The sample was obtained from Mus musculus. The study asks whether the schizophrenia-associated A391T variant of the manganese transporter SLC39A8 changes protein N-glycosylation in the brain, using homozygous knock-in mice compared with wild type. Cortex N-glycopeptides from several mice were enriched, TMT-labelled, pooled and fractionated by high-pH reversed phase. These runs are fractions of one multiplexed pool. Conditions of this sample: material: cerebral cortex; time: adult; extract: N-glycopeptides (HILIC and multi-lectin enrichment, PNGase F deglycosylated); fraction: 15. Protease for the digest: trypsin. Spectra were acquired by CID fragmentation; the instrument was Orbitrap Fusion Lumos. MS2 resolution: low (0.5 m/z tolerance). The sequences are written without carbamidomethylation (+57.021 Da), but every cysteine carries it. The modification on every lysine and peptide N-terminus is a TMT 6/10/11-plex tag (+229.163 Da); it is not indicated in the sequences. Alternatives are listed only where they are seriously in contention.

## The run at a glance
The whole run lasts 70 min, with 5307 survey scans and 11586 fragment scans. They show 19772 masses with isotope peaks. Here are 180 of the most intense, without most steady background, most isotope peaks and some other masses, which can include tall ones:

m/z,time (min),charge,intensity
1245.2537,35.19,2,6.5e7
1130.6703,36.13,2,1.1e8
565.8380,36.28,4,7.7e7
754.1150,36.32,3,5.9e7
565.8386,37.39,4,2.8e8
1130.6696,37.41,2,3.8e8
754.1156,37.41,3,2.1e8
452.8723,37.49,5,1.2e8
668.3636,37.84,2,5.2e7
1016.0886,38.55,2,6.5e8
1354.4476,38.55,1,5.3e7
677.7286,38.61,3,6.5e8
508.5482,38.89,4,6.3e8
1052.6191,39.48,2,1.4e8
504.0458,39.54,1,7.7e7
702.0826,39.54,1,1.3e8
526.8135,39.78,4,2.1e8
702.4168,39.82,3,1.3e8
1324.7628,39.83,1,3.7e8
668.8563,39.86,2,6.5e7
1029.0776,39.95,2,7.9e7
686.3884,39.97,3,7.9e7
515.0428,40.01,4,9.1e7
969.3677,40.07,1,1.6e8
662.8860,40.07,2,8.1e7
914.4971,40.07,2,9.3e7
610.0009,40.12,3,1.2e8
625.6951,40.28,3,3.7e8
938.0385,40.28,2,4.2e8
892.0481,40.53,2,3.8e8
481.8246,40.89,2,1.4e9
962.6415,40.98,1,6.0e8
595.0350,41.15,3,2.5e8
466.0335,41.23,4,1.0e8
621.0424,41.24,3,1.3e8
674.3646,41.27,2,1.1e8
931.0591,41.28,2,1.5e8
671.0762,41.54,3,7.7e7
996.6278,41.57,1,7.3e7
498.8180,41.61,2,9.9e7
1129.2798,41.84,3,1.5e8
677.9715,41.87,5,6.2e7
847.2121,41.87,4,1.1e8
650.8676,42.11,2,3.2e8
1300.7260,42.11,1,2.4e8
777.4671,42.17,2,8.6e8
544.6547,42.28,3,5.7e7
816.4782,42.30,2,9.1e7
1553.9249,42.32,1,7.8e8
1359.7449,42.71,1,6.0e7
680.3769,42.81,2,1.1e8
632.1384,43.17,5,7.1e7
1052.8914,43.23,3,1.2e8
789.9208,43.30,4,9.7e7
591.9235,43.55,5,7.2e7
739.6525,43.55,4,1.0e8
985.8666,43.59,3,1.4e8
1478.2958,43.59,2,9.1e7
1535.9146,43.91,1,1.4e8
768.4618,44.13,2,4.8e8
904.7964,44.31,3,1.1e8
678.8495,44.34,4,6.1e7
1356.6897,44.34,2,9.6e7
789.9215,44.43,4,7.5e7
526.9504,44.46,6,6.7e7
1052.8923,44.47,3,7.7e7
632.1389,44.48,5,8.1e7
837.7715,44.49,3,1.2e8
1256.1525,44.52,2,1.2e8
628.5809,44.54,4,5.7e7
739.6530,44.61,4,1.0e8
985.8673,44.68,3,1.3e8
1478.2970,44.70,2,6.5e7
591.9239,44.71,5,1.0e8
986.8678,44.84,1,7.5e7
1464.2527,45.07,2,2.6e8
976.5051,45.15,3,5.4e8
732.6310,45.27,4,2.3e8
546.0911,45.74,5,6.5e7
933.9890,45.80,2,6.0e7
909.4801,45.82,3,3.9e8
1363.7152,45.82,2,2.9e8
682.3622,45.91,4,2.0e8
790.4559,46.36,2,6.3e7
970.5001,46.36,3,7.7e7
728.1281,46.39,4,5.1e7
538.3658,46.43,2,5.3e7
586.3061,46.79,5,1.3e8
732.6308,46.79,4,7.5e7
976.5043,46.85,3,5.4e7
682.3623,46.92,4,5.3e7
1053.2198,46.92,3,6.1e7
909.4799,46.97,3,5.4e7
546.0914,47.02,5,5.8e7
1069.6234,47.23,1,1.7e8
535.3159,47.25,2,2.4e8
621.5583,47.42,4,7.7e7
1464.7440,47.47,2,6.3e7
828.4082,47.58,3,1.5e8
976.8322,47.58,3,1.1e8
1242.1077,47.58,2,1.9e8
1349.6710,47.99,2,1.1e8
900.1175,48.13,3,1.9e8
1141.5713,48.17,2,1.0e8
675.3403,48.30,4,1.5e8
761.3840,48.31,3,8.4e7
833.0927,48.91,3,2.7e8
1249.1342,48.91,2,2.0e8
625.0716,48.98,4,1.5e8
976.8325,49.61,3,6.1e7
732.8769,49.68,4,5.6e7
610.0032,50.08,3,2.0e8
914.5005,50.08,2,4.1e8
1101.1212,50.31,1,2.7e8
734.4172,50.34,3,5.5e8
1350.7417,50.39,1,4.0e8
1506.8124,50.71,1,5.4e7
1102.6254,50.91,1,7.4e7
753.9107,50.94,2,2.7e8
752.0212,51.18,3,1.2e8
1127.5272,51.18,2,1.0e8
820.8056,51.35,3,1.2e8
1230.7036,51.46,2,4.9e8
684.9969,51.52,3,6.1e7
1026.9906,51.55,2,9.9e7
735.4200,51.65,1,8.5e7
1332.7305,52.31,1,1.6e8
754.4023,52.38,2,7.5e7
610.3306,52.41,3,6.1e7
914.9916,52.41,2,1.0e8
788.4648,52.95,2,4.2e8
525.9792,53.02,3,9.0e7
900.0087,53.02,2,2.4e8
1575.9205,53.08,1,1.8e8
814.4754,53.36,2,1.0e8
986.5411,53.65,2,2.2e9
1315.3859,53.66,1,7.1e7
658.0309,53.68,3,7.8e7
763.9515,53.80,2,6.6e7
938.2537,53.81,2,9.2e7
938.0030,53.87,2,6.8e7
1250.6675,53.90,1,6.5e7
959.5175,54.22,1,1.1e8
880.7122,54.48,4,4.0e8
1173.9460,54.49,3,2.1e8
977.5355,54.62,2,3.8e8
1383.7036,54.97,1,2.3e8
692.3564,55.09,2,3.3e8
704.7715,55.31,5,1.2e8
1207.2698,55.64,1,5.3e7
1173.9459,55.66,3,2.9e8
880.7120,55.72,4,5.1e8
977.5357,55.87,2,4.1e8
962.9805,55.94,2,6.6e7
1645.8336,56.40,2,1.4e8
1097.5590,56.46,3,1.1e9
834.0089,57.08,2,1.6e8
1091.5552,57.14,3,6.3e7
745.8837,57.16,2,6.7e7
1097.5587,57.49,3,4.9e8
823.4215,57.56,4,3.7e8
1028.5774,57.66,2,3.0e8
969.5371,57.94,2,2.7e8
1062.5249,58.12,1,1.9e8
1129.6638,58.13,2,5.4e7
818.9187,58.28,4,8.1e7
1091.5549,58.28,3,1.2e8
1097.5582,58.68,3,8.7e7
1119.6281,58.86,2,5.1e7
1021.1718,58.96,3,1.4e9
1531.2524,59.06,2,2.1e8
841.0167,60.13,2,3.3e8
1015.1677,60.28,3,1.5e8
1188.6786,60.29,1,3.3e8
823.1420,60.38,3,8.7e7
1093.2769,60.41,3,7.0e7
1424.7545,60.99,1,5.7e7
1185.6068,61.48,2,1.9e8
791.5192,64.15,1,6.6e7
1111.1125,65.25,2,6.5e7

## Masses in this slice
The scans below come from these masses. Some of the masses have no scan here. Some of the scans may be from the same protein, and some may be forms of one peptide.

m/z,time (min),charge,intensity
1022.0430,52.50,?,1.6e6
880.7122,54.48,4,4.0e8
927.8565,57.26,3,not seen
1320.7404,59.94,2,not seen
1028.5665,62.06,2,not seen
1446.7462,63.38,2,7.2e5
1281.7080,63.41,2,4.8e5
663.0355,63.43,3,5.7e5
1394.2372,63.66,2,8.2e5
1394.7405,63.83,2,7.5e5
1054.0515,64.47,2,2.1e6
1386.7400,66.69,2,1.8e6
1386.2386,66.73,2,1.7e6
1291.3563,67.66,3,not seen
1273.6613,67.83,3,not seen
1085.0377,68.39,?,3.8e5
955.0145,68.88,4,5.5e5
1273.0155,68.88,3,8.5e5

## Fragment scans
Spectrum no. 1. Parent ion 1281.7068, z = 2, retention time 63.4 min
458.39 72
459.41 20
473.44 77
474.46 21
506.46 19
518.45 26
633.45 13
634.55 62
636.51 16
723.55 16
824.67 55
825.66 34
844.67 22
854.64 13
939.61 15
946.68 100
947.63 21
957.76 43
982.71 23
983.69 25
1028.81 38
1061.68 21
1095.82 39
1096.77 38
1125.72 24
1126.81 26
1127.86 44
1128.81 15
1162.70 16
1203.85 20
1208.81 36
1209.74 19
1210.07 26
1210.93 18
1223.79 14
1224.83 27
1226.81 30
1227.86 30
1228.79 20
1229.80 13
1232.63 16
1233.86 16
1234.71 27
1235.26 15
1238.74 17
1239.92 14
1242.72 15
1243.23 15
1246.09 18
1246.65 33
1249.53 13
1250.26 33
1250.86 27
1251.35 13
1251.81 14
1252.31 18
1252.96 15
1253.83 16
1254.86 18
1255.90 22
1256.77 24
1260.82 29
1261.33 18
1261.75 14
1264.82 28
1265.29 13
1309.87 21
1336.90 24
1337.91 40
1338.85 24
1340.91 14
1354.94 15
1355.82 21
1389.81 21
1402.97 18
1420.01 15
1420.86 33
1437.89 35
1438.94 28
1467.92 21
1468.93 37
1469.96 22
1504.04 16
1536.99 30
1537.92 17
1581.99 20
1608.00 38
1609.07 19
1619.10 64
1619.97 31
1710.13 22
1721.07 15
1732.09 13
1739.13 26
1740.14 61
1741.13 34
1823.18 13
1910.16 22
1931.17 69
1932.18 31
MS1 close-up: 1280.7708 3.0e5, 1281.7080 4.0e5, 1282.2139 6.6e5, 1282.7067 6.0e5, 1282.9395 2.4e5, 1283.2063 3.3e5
Rank 1: LDPVSLQILQTWN[+0.9840]TSYPK
Probability: 0.98
Lower-ranked matches: n/a
Protein: Noelin (Olfm1, O88998)
Peak identities: 473.44 [y2+]; 458.39 [b2+]; 824.67 [y5+]; 1095.82 [b8+]; 1208.81 [b9+]; 1437.89 [b11+]; 825.66 [y5+ 13C]; 1226.81 [y8+]; 1438.94 [b11+ 13C]; 1739.13 [b13+]; 1125.72 [y7+]; 1336.90 [b10+]; 982.71 [b7+]; 1910.16 [b15-NH3+]; 1467.92 [y10+]; 474.46 [y2+ 13C]; 459.41 [b2+ 13C]; 1209.74 [b9+ 13C]; 636.51 [y3+ or b4-H2O+]; 723.55 [y4+ or b5-H2O+]; 939.61 [y6+]; 1721.07 [b13-H2O+]; 1420.01 [b11-H2O+]; 854.64 [b6+]

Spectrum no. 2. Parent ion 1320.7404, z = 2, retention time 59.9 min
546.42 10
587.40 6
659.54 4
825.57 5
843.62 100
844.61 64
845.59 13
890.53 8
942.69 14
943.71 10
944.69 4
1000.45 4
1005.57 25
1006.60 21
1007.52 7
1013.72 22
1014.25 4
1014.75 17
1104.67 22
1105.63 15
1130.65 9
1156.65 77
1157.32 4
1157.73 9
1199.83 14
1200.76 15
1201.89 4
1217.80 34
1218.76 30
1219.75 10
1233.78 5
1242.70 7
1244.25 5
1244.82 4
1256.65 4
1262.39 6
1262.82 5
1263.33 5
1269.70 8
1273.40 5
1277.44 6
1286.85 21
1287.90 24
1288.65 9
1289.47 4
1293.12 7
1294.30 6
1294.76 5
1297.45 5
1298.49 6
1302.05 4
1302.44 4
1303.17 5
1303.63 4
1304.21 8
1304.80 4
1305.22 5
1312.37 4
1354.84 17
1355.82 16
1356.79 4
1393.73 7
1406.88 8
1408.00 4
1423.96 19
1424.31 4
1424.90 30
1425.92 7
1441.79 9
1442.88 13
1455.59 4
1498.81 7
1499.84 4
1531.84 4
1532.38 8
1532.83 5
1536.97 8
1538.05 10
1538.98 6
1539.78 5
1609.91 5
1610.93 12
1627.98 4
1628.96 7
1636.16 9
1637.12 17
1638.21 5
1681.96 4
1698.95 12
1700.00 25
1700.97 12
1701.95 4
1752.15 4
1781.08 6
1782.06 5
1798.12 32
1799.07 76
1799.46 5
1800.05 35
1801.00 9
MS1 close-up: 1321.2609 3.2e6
Rank 1: MLISSEDVLHSWAVPSLGLK
Probability: 0.99
Lower-ranked matches: n/a
Protein: Cytochrome c oxidase subunit 2 (Mtco2, P00405)
Peak identities: 843.62 [y6+]; 844.61 [y6+ 13C]; 1217.80 [b9+]; 1798.12 [b14+]; 1218.76 [b9+ 13C]; 1005.57 [b7+]; 1104.67 [b8+]; 1013.72 [y8+]; 1286.85 [y10+]; 1423.96 [y11+]; 1354.84 [b10+]; 1355.82 [b10+ 13C]; 1200.76 [b9-NH3+]; 1105.63 [b8+ 13C]; 1199.83 [y9+]; 942.69 [y7+]; 1698.95 [b13+]; 943.71 [y7+ 13C]; 1538.05 [y12+ 13C]; 546.42 [y3+]; 1441.79 [b11+]; 1636.16 [y13+]; 1536.97 [y12+]; 890.53 [b6+]; 1406.88 [y11-NH3+]; 587.40 [b3+]; 1609.91 [b12-H2O+]; 825.57 [y6-H2O+]; 1408.00 [y11-NH3+ 13C]; 659.54 [y4+]; 1201.89 [b9-NH3+ 13C]; 1627.98 [b12+]

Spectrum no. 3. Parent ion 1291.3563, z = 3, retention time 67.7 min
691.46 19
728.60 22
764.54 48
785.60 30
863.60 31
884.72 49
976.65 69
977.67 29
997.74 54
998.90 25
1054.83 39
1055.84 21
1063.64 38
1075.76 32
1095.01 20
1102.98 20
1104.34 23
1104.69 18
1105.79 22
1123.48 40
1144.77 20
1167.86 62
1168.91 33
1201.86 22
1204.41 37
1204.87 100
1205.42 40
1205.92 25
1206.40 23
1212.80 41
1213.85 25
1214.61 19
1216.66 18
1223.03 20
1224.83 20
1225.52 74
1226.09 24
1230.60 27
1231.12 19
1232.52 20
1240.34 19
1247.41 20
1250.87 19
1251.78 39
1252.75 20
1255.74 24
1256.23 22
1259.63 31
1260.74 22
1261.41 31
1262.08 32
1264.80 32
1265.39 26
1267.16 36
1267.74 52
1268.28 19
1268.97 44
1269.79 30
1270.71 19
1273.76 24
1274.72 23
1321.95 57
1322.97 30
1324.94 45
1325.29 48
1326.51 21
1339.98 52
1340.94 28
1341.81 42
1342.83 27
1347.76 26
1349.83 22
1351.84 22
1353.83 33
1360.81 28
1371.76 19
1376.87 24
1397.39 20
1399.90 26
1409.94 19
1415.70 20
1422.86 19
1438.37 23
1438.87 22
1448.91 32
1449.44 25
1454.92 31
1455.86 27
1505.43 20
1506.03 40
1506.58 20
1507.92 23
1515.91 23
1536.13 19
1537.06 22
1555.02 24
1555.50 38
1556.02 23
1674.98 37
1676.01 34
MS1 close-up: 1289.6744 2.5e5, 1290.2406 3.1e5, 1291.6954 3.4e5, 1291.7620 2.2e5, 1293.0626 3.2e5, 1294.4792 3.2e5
Rank 1: QLGSLGVLGITAPVQYGGSGLGYLEHVLVMEEISR
Probability: 0.99
Lower-ranked matches: n/a
Protein: Isovaleryl-CoA dehydrogenase, mitochondrial (Ivd, Q9JHI5)
Peak identities: 976.65 [y8+]; 1167.86 [b10+]; 1321.95 [b12-H2O+ or b25-H2O++]; 997.74 [b8+]; 1339.98 [b12+]; 884.72 [b7+]; 764.54 [y6+]; 1341.81 [y11+]; 1212.80 [y10+]; 1054.83 [b9+]; 1674.98 [y14+]; 1267.16 [y23++]; 1676.01 [y14+ 13C]; 1168.91 [b10+ 13C]; 1448.91 [b27++]; 1075.76 [y9+]; 863.60 [y7+]; 1454.92 [y12+]; 785.60 [b6+]; 977.67 [y8+ 13C]; 1340.94 [b12+ 13C]; 1342.83 [y11+ 13C]; 1455.86 [y12+ 13C]; 998.90 [b8+ 13C]; 1213.85 [y10+ 13C]; 1555.02 [b29++]; 1438.37 [y27++]; 728.60 [b5+]; 1537.06 [b14+ 13C]; 1055.84 [b9+ 13C]; 1505.43 [b28++]; 1250.87 [b11-H2O+]; 1409.94 [y26++]; 1536.13 [b14+]

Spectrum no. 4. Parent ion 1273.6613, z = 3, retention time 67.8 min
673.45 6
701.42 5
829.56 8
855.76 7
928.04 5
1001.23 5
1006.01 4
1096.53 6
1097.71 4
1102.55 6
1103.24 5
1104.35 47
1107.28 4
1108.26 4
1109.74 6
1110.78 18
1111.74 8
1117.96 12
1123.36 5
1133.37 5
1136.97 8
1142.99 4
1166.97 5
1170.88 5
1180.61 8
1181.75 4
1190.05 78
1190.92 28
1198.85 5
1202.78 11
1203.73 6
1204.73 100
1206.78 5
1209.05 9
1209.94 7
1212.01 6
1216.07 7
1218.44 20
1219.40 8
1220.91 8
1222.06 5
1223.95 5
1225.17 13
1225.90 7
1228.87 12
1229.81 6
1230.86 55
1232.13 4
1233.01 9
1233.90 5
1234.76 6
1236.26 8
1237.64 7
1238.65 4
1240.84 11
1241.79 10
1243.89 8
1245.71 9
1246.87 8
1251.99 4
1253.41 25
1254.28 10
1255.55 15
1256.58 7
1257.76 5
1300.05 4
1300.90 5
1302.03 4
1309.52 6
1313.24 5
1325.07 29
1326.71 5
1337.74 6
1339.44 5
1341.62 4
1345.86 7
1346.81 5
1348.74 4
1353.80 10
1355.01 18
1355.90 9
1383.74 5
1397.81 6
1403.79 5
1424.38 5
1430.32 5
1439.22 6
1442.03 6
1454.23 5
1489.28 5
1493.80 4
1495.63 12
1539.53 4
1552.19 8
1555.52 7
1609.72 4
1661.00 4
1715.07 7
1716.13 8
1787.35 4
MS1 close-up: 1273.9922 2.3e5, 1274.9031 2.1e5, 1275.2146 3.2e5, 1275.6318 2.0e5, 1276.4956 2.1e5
Rank 1: LLTSHGMSIQALLN[+0.9840]ATEFN[+0.9840]YLCPAIINQIDAR
Probability: 0.20
Lower-ranked matches: LLTSHGMSIQ[+0.9840]ALLNATEFNYLCPAIINQIDAR isolated at M+1, 0.10; LLTSHGMSIQ[+0.9840]ALLN[+0.9840]ATEFNYLCPAIINQIDAR, 0.10; LLTSHGMSIQ[+0.9840]ALLNATEFN[+0.9840]YLCPAIINQIDAR, 0.10; something else, 0.50
Protein: Zinc transporter ZIP6 (Slc39a6, Q8C145), if the peptide is right
Peak identities, taking the likeliest candidate: 1218.44 [b20++]; 1110.78 [y10+]; 1355.01 [b22++]; 1495.63 [b25++]; 1552.19 [b26++]; 1136.97 [b19++]; 829.56 [y7+]; 1111.74 [y10+ 13C]; 1439.22 [b24++]; 1383.74 [y12+]; 1403.79 [b23++]; 1006.01 [b17++]

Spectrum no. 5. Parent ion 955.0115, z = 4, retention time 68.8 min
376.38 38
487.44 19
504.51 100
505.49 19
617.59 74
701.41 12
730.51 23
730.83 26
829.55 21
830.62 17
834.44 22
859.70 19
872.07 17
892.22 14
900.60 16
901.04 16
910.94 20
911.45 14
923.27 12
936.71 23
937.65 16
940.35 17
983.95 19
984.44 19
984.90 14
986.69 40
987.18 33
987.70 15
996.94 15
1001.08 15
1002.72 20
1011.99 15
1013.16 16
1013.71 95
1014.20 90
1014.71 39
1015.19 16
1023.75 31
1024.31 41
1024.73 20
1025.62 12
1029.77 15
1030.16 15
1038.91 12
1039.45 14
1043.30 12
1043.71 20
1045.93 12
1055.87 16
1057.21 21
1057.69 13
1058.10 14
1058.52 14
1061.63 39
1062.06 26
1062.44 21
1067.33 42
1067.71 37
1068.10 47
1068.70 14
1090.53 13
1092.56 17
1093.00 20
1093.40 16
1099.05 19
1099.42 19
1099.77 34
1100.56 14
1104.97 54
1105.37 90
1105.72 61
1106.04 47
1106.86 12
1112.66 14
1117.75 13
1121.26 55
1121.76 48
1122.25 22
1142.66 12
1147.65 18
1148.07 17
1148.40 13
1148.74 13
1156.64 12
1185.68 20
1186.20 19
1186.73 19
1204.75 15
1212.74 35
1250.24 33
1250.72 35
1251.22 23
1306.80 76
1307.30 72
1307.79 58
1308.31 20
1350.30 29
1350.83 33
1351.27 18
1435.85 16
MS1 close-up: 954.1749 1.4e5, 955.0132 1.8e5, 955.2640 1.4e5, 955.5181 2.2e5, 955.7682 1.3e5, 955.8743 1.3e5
Rank 1: LTGLTSSIPDMILGHLFSQEELSGNSELIQK isolated at M+1
Probability: 0.70
Lower-ranked matches: LTGLTSSIPDMILGHLFSQ[+0.9840]EELSGNSELIQK, 0.10; something else, 0.20
The extra dalton could be deamidation or an isotope peak.
Protein: Protein NDRG2 (Ndrg2, Q9QYG0), if the peptide is right
Peak identities, taking the likeliest candidate: 504.51 [y2+]; 1013.71 [b17++]; 1306.80 [b22++]; 617.59 [y3+]; 1121.26 [b19++]; 376.38 [y1+]; 1099.77 [b9+]; 1250.24 [b21++]; 1350.30 [b23++ or y22-H2O++]; 730.51 [y4+ or y17+++]; 1057.21 [b18++]; 1185.68 [b20++]; 1043.71 [y7-NH3+]; 1002.72 [b8+]; 505.49 [y2+ 13C]; 487.44 [y2-NH3+]; 859.70 [y5+]; 940.35 [b16++]; 1435.85 [b25++]; 1204.75 [y9+]; 1117.75 [y8+]

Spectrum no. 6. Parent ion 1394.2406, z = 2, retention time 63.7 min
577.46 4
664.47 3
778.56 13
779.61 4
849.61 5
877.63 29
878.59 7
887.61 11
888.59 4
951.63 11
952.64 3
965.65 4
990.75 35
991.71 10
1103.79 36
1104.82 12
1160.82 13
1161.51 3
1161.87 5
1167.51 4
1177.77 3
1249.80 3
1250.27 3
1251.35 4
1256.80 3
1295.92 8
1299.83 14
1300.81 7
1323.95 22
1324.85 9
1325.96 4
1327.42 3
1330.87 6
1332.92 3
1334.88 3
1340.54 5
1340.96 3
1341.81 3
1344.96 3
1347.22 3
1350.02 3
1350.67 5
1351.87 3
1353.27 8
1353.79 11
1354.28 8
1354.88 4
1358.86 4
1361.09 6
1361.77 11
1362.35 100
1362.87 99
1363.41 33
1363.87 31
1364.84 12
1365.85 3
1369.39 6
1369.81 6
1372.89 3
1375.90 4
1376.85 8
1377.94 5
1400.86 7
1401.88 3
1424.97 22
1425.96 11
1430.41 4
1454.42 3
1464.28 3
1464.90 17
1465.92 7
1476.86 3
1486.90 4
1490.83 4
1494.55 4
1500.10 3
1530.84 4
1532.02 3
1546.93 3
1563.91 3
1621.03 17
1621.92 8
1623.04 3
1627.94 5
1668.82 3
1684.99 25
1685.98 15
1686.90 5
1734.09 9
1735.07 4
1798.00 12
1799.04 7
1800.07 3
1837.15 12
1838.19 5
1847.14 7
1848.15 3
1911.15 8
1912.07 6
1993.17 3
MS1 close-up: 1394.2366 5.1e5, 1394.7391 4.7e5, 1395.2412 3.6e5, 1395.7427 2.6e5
Rank 1: FSLSNVILGYTPVTN[+0.9840]ITSSIM[+15.9949]QR
Probability: 0.90
Lower-ranked matches: n/a
Protein: Cholesterol transporter ABCA5 (Abca5, Q8K448)
Peak identities: 1103.79 [b8+]; 990.75 [b7+]; 877.63 [b6+]; 1684.99 [y15+]; 1323.95 [b10+]; 1424.97 [b11+]; 1621.03 [b13+]; 1464.90 [y13+]; 1685.98 [y15+ 13C]; 778.56 [b5+]; 1160.82 [b9+]; 1837.15 [b15+]; 1104.82 [b8+ 13C]; 1798.00 [y16+]; 951.63 [y8+]; 1425.96 [b11+ 13C]; 991.71 [b7+ 13C]; 1324.85 [b10+ 13C]; 1295.92 [a10+]; 1621.92 [b13+ 13C]; 1911.15 [y17+]; 1799.04 [y16+ 13C]; 1465.92 [y13+ 13C]; 878.59 [b6+ 13C]; 1912.07 [y17+ 13C]; 1627.94 [y14+]; 1838.19 [b15+ 13C]; 849.61 [a6+]; 779.61 [b5+ 13C]; 577.46 [b3+]; 1993.17 [y18-NH3+]; 952.64 [y8+ 13C]; 1249.80 [y11-NH3+]; 664.47 [b4+]

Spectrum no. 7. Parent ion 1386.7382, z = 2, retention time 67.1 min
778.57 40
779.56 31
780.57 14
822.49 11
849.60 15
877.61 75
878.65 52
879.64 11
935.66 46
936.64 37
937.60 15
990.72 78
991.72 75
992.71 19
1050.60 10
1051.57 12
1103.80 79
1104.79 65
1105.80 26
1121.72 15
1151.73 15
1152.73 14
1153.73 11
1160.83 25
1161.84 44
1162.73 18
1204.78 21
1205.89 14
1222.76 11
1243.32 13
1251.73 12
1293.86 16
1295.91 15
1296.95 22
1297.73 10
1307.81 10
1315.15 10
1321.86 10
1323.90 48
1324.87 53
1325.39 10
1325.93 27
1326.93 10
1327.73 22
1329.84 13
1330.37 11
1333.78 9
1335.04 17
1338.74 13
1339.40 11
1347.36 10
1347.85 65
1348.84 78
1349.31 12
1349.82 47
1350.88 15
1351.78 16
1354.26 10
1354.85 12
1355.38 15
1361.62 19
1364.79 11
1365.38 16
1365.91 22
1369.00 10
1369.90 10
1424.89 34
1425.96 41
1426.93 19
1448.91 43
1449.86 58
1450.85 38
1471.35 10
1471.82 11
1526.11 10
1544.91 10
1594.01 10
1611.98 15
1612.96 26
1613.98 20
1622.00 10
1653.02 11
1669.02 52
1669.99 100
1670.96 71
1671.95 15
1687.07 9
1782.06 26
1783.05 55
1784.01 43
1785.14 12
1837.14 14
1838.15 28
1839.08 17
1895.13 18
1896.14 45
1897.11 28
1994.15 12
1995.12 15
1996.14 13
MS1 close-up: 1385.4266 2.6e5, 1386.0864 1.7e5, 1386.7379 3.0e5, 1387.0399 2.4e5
Rank 1: FSLSN[+0.9840]VILGYTPVTN[+0.9840]ITSSIMQR
Probability: 0.55
Lower-ranked matches: FSLSNVILGYTPVTN[+0.9840]ITSSIMQR isolated at M+1, 0.20; something else, 0.25
The extra dalton could be deamidation or an isotope peak.
Protein: Cholesterol transporter ABCA5 (Abca5, Q8K448), if the peptide is right
Peak identities, taking the likeliest candidate: 1347.85 [y12+]; 1324.87 [b10+]; 1669.02 [y15+]; 935.66 [y8+]; 1161.84 [b9+]; 1448.91 [y13+]; 1425.96 [b11+]; 1838.15 [b15+]; 1782.06 [y16+]; 1296.95 [a10+]; 1426.93 [b11+ 13C]; 1895.13 [y17+]; 1162.73 [b9+ 13C]; 1839.08 [b15+ 13C]; 1995.12 [y18+ 13C]; 1151.73 [y10+]; 1611.98 [y14+]; 1329.84 [y12-H2O+]; 1994.15 [y18+]; 822.49 [y7+]; 1050.60 [y9+]; 1622.00 [b13+]; 1307.81 [b10-NH3+]; 1594.01 [a13+ or y14-H2O+]

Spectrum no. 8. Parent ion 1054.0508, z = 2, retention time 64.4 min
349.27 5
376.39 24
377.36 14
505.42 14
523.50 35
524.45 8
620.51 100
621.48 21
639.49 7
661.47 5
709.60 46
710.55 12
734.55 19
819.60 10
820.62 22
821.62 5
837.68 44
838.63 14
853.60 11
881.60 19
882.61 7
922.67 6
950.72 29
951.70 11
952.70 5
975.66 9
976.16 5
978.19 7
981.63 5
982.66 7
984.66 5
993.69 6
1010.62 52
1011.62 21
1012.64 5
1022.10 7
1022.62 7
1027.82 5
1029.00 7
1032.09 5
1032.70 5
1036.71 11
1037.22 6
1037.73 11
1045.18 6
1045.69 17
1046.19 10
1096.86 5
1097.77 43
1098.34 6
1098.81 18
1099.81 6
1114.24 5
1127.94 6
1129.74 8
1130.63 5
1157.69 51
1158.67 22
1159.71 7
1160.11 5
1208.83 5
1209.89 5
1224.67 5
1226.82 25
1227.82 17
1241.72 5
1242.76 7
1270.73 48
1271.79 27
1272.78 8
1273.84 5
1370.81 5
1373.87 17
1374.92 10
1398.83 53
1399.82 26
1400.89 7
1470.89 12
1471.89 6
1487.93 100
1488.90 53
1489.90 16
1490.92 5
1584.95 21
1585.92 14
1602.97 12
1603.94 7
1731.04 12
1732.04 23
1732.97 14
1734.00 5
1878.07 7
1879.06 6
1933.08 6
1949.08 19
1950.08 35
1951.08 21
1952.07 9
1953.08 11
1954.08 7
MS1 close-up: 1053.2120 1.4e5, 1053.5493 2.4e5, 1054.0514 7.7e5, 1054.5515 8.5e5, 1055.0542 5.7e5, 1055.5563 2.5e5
Rank 1: FQDNFEFIQWFK
Probability: 0.99
Lower-ranked matches: n/a
Protein: Microtubule-associated protein RP/EB family member 3 (Mapre3, Q6PER3)
Peak identities: 620.51 [b3+]; 1487.93 [y9+]; 1488.90 [y9+ 13C]; 1398.83 [b9+]; 1010.62 [b6+]; 1157.69 [b7+]; 1270.73 [b8+]; 709.60 [y3+]; 837.68 [y4+]; 1097.77 [y6+]; 523.50 [y2+]; 950.72 [y5+]; 1271.79 [b8+ 13C]; 1399.82 [b9+ 13C]; 1226.82 [y7+]; 376.39 [y1+]; 1732.04 [b11+]; 1158.67 [b7+ 13C]; 820.62 [y4-NH3+]; 621.48 [b3+ 13C]; 1584.95 [b10+]; 1011.62 [b6+ 13C]; 881.60 [b5+]; 734.55 [b4+]; 1227.82 [y7+ 13C]; 1373.87 [y8+]; 1732.97 [b11+ 13C]; 377.36 [b1+]; 505.42 [b2+]; 838.63 [y4+ 13C]; 1470.89 [y9-NH3+]; 1602.97 [y10+]; 1731.04 [y11+]; 710.55 [y3+ 13C]; 951.70 [y5+ 13C]; 853.60 [a5+]; 819.60 [y4-H2O+]; 1374.92 [y8+ 13C]; 1129.74 [a7+]; 524.45 [y2+ 13C]; 1603.94 [y10+ 13C]; 882.61 [b5+ 13C]; 1242.76 [a8+]; 982.66 [a6+]; 993.69 [b6-NH3+]; 1045.18 [precursor-H2O++]; 1471.89 [y9-NH3+ 13C]; 349.27 [a1+]; 1370.81 [a9+]; 1208.83 [y7-H2O+]; 821.62 [y4-NH3+ 13C]

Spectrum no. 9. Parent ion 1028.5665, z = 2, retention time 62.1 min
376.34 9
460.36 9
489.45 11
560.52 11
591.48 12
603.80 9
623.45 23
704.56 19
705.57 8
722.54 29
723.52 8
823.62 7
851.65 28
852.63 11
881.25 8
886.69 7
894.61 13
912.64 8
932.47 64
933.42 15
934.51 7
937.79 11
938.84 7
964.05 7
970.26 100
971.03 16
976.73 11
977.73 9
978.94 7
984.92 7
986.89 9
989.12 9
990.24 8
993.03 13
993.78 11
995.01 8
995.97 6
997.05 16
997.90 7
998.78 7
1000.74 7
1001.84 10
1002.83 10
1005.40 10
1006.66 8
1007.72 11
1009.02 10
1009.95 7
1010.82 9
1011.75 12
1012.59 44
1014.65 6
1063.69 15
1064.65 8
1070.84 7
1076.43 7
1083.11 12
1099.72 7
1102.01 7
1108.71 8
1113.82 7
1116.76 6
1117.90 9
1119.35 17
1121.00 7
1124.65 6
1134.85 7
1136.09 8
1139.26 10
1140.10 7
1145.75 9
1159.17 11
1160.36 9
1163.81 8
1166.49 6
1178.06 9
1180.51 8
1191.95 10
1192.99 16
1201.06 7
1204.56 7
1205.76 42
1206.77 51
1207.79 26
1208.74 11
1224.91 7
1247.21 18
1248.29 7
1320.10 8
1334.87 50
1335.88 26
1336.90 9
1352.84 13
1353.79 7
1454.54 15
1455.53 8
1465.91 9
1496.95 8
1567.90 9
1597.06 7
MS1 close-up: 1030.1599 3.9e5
Rank 1: MVYVPNWFSVDLK
Probability: 0.98
Lower-ranked matches: n/a
Protein: WD repeat-containing protein 48 (Wdr48, Q8BH57)
Peak identities: 1334.87 [y9+]; 722.54 [b4+]; 1335.88 [y9+ 13C]; 623.45 [b3+]; 704.56 [b4-H2O+]; 489.45 [y2+]; 937.79 [y6+]; 376.34 [y1+]; 1567.90 [b11+]; 460.36 [b2+]; 723.52 [b4+ 13C]; 705.57 [b4-H2O+ 13C]; 1597.06 [y11+]; 938.84 [y6+ 13C]

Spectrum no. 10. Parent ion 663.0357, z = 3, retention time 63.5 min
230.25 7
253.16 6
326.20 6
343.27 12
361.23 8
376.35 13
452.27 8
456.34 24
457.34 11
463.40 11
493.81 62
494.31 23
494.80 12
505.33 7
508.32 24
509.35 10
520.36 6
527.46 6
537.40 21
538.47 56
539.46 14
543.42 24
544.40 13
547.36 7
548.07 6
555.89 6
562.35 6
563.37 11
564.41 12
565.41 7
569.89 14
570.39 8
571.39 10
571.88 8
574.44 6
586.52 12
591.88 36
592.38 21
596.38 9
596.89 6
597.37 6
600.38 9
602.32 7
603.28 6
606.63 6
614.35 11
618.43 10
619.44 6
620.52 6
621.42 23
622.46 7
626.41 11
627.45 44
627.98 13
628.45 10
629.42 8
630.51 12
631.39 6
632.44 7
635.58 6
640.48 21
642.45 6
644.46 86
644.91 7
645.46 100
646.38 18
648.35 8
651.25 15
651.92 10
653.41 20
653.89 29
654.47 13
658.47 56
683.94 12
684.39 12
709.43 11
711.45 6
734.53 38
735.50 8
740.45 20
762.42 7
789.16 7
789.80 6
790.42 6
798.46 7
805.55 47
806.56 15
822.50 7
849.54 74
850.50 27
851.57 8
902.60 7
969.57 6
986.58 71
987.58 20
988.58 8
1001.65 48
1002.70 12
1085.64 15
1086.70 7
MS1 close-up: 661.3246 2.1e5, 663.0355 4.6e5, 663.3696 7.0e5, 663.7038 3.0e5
Rank 1: LLSDFPVHDLIFWR
Probability: 0.99
Lower-ranked matches: n/a
Protein: Reticulon-3 (Rtn3, Q9ES97)
Peak identities: 849.54 [y6+]; 986.58 [y7+]; 493.81 [y7++]; 658.47 [b4+]; 1001.65 [b7+]; 805.55 [b5+]; 627.45 [b9++]; 734.53 [y5+]; 591.88 [y9++]; 850.50 [y6+ 13C]; 543.42 [b3+ or y8++]; 508.32 [y3+]; 456.34 [b2+]; 621.42 [y4+]; 640.48 [b4-H2O+]; 740.45 [b11++]; 987.58 [y7+ 13C]; 1085.64 [y8+]; 806.56 [b5+ 13C]; 569.89 [b8++]; 683.94 [b10++]; 630.51 [a4+]; 1002.70 [b7+ 13C]; 343.27 [b1+]; 618.43 [b9-H2O++]; 509.35 [y3+ 13C]; 361.23 [y2+]; 735.50 [y5+ 13C]; 1086.70 [y8+ 13C]; 902.60 [b6+]; 622.46 [y4+ 13C]; 969.57 [y7-NH3+]

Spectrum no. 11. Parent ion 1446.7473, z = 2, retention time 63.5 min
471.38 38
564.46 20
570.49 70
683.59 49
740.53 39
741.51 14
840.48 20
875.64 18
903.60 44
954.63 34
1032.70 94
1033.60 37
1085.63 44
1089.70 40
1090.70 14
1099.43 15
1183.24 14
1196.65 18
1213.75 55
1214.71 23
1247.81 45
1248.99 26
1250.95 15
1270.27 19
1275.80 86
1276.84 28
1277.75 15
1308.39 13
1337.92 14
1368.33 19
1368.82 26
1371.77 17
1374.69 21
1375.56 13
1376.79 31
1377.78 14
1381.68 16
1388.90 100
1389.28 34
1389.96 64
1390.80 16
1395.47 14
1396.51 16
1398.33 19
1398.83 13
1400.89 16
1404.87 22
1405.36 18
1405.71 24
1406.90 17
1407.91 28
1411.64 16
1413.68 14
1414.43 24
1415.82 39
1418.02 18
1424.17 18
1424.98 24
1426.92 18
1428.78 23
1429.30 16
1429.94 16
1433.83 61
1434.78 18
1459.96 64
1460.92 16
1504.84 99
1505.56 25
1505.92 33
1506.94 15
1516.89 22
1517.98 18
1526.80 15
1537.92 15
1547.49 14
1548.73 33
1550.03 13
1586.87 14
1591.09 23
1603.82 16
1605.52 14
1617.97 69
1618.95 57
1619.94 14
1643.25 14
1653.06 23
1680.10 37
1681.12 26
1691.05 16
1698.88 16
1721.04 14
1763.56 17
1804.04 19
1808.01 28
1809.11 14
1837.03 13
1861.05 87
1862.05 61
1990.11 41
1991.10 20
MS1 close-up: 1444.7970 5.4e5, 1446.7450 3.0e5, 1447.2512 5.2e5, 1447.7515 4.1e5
Rank 1: GALVLGYEGWLAGYQMNFETSK
Probability: 0.99
Lower-ranked matches: n/a
Protein: Non-selective voltage-gated ion channel VDAC1 (Vdac1, Q60932)
Peak identities: 1388.90 [b11+]; 1504.84 [y11+]; 1032.70 [b8+]; 1861.05 [y14+]; 1275.80 [b10+]; 570.49 [b4+]; 1617.97 [y12+]; 1459.96 [b12+]; 1862.05 [y14+ 13C]; 1433.83 [y10+]; 1618.95 [y12+ 13C]; 1213.75 [y8+]; 683.59 [b5+]; 1247.81 [a10+]; 1085.63 [y7+]; 903.60 [b7+]; 1990.11 [y15+]; 1089.70 [b9+]; 1415.82 [y10-H2O+]; 740.53 [b6+]; 471.38 [b3+]; 1680.10 [b14+]; 1033.60 [b8+ 13C]; 954.63 [y6+]; 1376.79 [y9+]; 1276.84 [b10+ 13C]; 1808.01 [b15+]; 1681.12 [b14+ 13C]; 1214.71 [y8+ 13C]; 1516.89 [b13+]; 1991.10 [y15+ 13C]; 840.48 [y5+]; 564.46 [y3+]; 1804.04 [y13+]; 1434.78 [y10+ 13C]; 1517.98 [b13+ 13C]; 875.64 [a7+]; 1196.65 [y8-NH3+]; 1460.92 [b12+ 13C]; 1090.70 [b9+ 13C]; 1377.78 [y9+ 13C]; 741.51 [b6+ 13C]; 1809.11 [b15+ 13C]

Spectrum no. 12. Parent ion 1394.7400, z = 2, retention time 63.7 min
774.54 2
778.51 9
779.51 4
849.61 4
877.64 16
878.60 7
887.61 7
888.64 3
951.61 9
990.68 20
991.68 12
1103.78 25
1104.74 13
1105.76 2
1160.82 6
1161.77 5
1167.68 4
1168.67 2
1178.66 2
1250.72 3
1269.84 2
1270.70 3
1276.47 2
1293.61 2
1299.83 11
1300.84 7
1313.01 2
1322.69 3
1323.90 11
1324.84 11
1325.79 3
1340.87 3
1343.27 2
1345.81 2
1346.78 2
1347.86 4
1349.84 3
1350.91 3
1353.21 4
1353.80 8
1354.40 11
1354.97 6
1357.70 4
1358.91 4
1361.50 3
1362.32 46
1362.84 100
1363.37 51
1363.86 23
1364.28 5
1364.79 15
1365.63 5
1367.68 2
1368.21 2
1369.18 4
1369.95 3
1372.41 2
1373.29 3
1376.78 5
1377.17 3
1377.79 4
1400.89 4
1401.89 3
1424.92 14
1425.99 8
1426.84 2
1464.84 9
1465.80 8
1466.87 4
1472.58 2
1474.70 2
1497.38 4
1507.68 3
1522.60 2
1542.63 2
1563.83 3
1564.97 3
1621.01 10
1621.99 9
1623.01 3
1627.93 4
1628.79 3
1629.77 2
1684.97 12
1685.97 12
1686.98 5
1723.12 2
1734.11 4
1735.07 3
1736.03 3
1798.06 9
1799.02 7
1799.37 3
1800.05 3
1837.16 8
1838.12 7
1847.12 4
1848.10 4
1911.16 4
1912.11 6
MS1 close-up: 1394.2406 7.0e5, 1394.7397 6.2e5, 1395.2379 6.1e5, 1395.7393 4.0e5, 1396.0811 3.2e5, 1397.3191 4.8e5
Rank 1: FSLSNVILGYTPVTN[+0.9840]ITSSIM[+15.9949]QR isolated at M+1
Probability: 0.80
Lower-ranked matches: something else, 0.20
Protein: Cholesterol transporter ABCA5 (Abca5, Q8K448), if the peptide is right
Peak identities: 1103.78 [b8+]; 990.68 [b7+]; 877.64 [b6+]; 1424.92 [b11+]; 1104.74 [b8+ 13C]; 1684.97 [y15+]; 1685.97 [y15+ 13C]; 991.68 [b7+ 13C]; 1324.84 [b10+ 13C]; 1323.90 [b10+]; 1621.01 [b13+]; 1621.99 [b13+ 13C]; 1798.06 [y16+]; 1464.84 [y13+]; 951.61 [y8+]; 778.51 [b5+]; 1425.99 [b11+ 13C]; 1465.80 [y13+ 13C]; 1837.16 [b15+]; 1799.02 [y16+ 13C]; 878.60 [b6+ 13C]; 1838.12 [b15+ 13C]; 1160.82 [b9+]; 1161.77 [b9+ 13C]; 779.51 [b5+ 13C]; 1167.68 [y10+]; 1627.93 [y14+]; 849.61 [a6+]; 1911.16 [y17+]; 1628.79 [y14+ 13C]; 1346.78 [y12-NH3+]; 1345.81 [y12-H2O+]; 1168.67 [y10+ 13C]

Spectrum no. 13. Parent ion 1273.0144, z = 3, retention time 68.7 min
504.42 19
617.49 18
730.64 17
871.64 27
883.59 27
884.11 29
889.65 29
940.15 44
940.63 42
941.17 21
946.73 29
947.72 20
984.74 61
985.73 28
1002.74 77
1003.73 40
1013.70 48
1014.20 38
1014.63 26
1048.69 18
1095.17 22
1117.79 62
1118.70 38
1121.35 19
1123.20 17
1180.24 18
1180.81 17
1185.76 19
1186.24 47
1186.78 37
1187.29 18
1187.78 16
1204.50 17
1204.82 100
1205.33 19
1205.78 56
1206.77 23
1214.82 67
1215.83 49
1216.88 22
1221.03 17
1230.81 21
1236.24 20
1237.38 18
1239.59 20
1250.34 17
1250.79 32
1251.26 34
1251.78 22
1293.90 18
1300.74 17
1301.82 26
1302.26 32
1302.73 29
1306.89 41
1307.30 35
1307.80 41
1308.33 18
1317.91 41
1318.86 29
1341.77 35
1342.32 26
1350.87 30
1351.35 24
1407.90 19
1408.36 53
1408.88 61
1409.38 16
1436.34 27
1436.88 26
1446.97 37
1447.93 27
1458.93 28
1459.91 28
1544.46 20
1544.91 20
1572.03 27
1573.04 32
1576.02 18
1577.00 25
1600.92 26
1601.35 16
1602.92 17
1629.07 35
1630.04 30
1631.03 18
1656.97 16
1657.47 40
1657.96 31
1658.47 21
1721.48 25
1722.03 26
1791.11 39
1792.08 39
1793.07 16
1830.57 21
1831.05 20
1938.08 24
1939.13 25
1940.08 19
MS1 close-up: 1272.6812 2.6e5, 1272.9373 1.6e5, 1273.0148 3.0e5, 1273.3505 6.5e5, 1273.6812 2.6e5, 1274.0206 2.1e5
Rank 1: LTGLTSSIPDMILGHLFSQEELSGN[+0.9840]SELIQK
Probability: 0.60
Lower-ranked matches: LTGLTSSIPDMILGHLFSQ[+0.9840]EELSGNSELIQK, 0.30
These differ only in where the modification sits.
Protein: Protein NDRG2 (Ndrg2, Q9QYG0)
Peak identities, taking the likeliest candidate: 1002.74 [b8+]; 1214.82 [b10+]; 984.74 [b8-H2O+]; 1205.78 [y9+]; 1408.36 [y23++]; 1215.83 [b10+ 13C]; 1013.70 [b17++]; 940.15 [b16++]; 1306.89 [b22++]; 1657.47 [b29++]; 1003.73 [b8+ 13C]; 1792.08 [y14+]; 1118.70 [y8+]; 1629.07 [b14+]; 1302.26 [y21++]; 1573.04 [b13+ 13C]; 1630.04 [b14+ 13C]; 946.73 [y6+]; 1318.86 [y10+]; 889.65 [b7+]; 985.73 [b8-H2O+ 13C]; 1459.91 [b12+ 13C]; 1458.93 [b12+]; 883.59 [b15++]; 871.64 [b7-H2O+]; 1436.34 [b25++]; 1447.93 [y11+]; 1572.03 [b13+]; 1301.82 [y10-NH3+]; 1600.92 [b28++]; 1721.48 [b30++]; 1577.00 [y12+]; 1206.77 [y9+ 13C]; 1095.17 [y17++]; 1544.46 [b27++]; 947.72 [y6+ 13C]; 1185.76 [b20++]; 504.42 [y2+]; 1121.35 [b19++]; 617.49 [y3+]; 1180.24 [y19++]; 730.64 [y4+]; 1250.34 [b21++]; 1793.07 [y14+ 13C]

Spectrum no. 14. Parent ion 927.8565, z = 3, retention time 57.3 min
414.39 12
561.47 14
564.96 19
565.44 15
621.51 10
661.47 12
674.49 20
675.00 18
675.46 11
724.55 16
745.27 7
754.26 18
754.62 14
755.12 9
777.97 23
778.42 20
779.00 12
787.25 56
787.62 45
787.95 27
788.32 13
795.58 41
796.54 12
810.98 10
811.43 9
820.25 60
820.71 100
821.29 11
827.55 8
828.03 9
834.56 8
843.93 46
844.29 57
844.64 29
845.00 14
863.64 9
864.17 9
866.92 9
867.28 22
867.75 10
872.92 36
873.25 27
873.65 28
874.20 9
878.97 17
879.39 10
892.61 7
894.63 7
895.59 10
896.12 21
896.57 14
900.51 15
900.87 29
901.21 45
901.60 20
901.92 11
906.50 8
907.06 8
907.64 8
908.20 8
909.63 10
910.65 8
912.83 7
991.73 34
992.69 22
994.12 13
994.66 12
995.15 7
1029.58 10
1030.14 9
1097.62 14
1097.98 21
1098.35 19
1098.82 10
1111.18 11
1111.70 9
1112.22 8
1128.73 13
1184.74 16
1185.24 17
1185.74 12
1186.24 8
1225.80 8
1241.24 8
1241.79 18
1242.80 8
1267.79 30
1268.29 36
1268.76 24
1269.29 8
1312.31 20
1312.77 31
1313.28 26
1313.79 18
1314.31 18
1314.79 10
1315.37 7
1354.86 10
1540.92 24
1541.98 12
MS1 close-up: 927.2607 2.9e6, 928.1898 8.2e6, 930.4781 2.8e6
Rank 1: no confident match

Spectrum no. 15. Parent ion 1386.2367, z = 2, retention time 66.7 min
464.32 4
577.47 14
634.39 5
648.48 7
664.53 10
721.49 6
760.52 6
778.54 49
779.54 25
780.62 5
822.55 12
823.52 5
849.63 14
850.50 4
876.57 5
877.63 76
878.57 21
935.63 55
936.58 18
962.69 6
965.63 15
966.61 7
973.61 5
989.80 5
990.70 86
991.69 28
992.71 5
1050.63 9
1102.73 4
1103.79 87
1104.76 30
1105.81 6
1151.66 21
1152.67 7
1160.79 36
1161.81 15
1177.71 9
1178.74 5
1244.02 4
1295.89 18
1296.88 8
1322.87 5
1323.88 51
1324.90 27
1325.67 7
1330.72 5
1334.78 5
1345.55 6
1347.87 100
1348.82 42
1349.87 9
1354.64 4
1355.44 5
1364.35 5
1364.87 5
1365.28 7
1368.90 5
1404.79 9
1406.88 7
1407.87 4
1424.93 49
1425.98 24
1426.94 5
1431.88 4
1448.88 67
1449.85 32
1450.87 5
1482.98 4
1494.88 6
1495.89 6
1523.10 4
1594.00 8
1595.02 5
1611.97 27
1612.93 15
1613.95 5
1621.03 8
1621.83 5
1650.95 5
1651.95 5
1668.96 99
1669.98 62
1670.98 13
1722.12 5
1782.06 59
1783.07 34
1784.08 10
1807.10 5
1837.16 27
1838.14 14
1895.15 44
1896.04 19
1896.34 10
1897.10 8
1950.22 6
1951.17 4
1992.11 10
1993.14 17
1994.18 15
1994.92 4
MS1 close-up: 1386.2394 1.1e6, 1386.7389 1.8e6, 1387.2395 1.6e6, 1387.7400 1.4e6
Compared with scan 6, this peptide measures about 16.01 Da lighter. Shared peaks include scan 6's b6+, b7+, b8+, b9+, b10+, b11+, b13+ and b15+. Moved by the same mass: scan 6's y8+ to 935.63, y13+ to 1448.88, y14+ to 1611.97, y15+ to 1668.96, y16+ to 1782.06.
Rank 1: FSLSNVILGYTPVTN[+0.9840]ITSSIMQR
Probability: 0.98
Lower-ranked matches: n/a
Protein: Cholesterol transporter ABCA5 (Abca5, Q8K448)
Peak identities: 1347.87 [y12+]; 1668.96 [y15+]; 1103.79 [b8+]; 990.70 [b7+]; 877.63 [b6+]; 1448.88 [y13+]; 1669.98 [y15+ 13C]; 1782.06 [y16+]; 935.63 [y8+]; 1323.88 [b10+]; 778.54 [b5+]; 1424.93 [b11+]; 1895.15 [y17+]; 1348.82 [y12+ 13C]; 1160.79 [b9+]; 1783.07 [y16+ 13C]; 1449.85 [y13+ 13C]; 1104.76 [b8+ 13C]; 991.69 [b7+ 13C]; 1611.97 [y14+]; 1324.90 [b10+ 13C]; 1837.16 [b15+]; 779.54 [b5+ 13C]; 1425.98 [b11+ 13C]; 1151.66 [y10+]; 878.57 [b6+ 13C]; 1896.04 [y17+ 13C]; 1295.89 [a10+]; 936.58 [y8+ 13C]; 1612.93 [y14+ 13C]; 1161.81 [b9+ 13C]; 1994.18 [y18+]; 577.47 [b3+]; 1838.14 [b15+ 13C]; 849.63 [a6+]; 822.55 [y7+]; 664.53 [b4+]; 1050.63 [y9+]; 1621.03 [b13+]; 1594.00 [y14-H2O+]; 1406.88 [b11-H2O+]; 1152.67 [y10+ 13C]; 962.69 [a7+]; 1950.22 [b16+]; 721.49 [y6+]; 760.52 [b5-H2O+]; 1650.95 [y15-H2O+]; 973.61 [b7-NH3+]; 1722.12 [b14+]; 1595.02 [y14-H2O+ 13C]; 1330.72 [y12-NH3+]; 823.52 [y7+ 13C]; 634.39 [y5+]; 1951.17 [b16+ 13C]; 1431.88 [y13-NH3+]; 464.32 [b2+]

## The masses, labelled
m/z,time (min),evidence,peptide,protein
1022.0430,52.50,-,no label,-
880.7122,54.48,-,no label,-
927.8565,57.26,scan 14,no label,-
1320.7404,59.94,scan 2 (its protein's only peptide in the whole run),MLISSEDVLHSWAVPSLGLK,Mtco2 (rests on one peptide)
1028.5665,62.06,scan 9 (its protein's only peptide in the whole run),MVYVPNWFSVDLK,Wdr48 (rests on one peptide)
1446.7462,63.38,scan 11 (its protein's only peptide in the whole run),GALVLGYEGWLAGYQMNFETSK,Vdac1 (rests on one peptide)
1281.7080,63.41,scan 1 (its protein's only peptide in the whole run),LDPVSLQILQTWN[+0.9840]TSYPK,Olfm1 (rests on one peptide)
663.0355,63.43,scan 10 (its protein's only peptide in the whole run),LLSDFPVHDLIFWR,Rtn3 (rests on one peptide)
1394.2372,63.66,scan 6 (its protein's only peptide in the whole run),FSLSNVILGYTPVTN[+0.9840]ITSSIM[+15.9949]QR,Abca5 (rests on one peptide)
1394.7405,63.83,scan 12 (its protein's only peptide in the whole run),FSLSNVILGYTPVTN[+0.9840]ITSSIM[+15.9949]QR isolated at M+1 (uncertain),"Abca5, if the peptide is right (rests on one peptide)"
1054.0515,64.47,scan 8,FQDNFEFIQWFK,Mapre3
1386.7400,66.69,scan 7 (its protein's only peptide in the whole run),FSLSN[+0.9840]VILGYTPVTN[+0.9840]ITSSIMQR (uncertain),"Abca5, if the peptide is right (rests on one peptide)"
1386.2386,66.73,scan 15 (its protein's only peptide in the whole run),FSLSNVILGYTPVTN[+0.9840]ITSSIMQR,Abca5 (rests on one peptide)
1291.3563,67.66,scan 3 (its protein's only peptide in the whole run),QLGSLGVLGITAPVQYGGSGLGYLEHVLVMEEISR,Ivd (rests on one peptide)
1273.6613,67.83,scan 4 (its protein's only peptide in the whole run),LLTSHGMSIQALLN[+0.9840]ATEFN[+0.9840]YLCPAIINQIDAR (only a guess),"Slc39a6, if the peptide is right (rests on one peptide)"
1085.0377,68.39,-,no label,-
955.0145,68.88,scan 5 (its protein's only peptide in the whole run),LTGLTSSIPDMILGHLFSQEELSGNSELIQK isolated at M+1 (uncertain),"Ndrg2, if the peptide is right (rests on one peptide)"
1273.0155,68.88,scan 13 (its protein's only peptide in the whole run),LTGLTSSIPDMILGHLFSQEELSGN[+0.9840]SELIQK (site uncertain),Ndrg2 (rests on one peptide)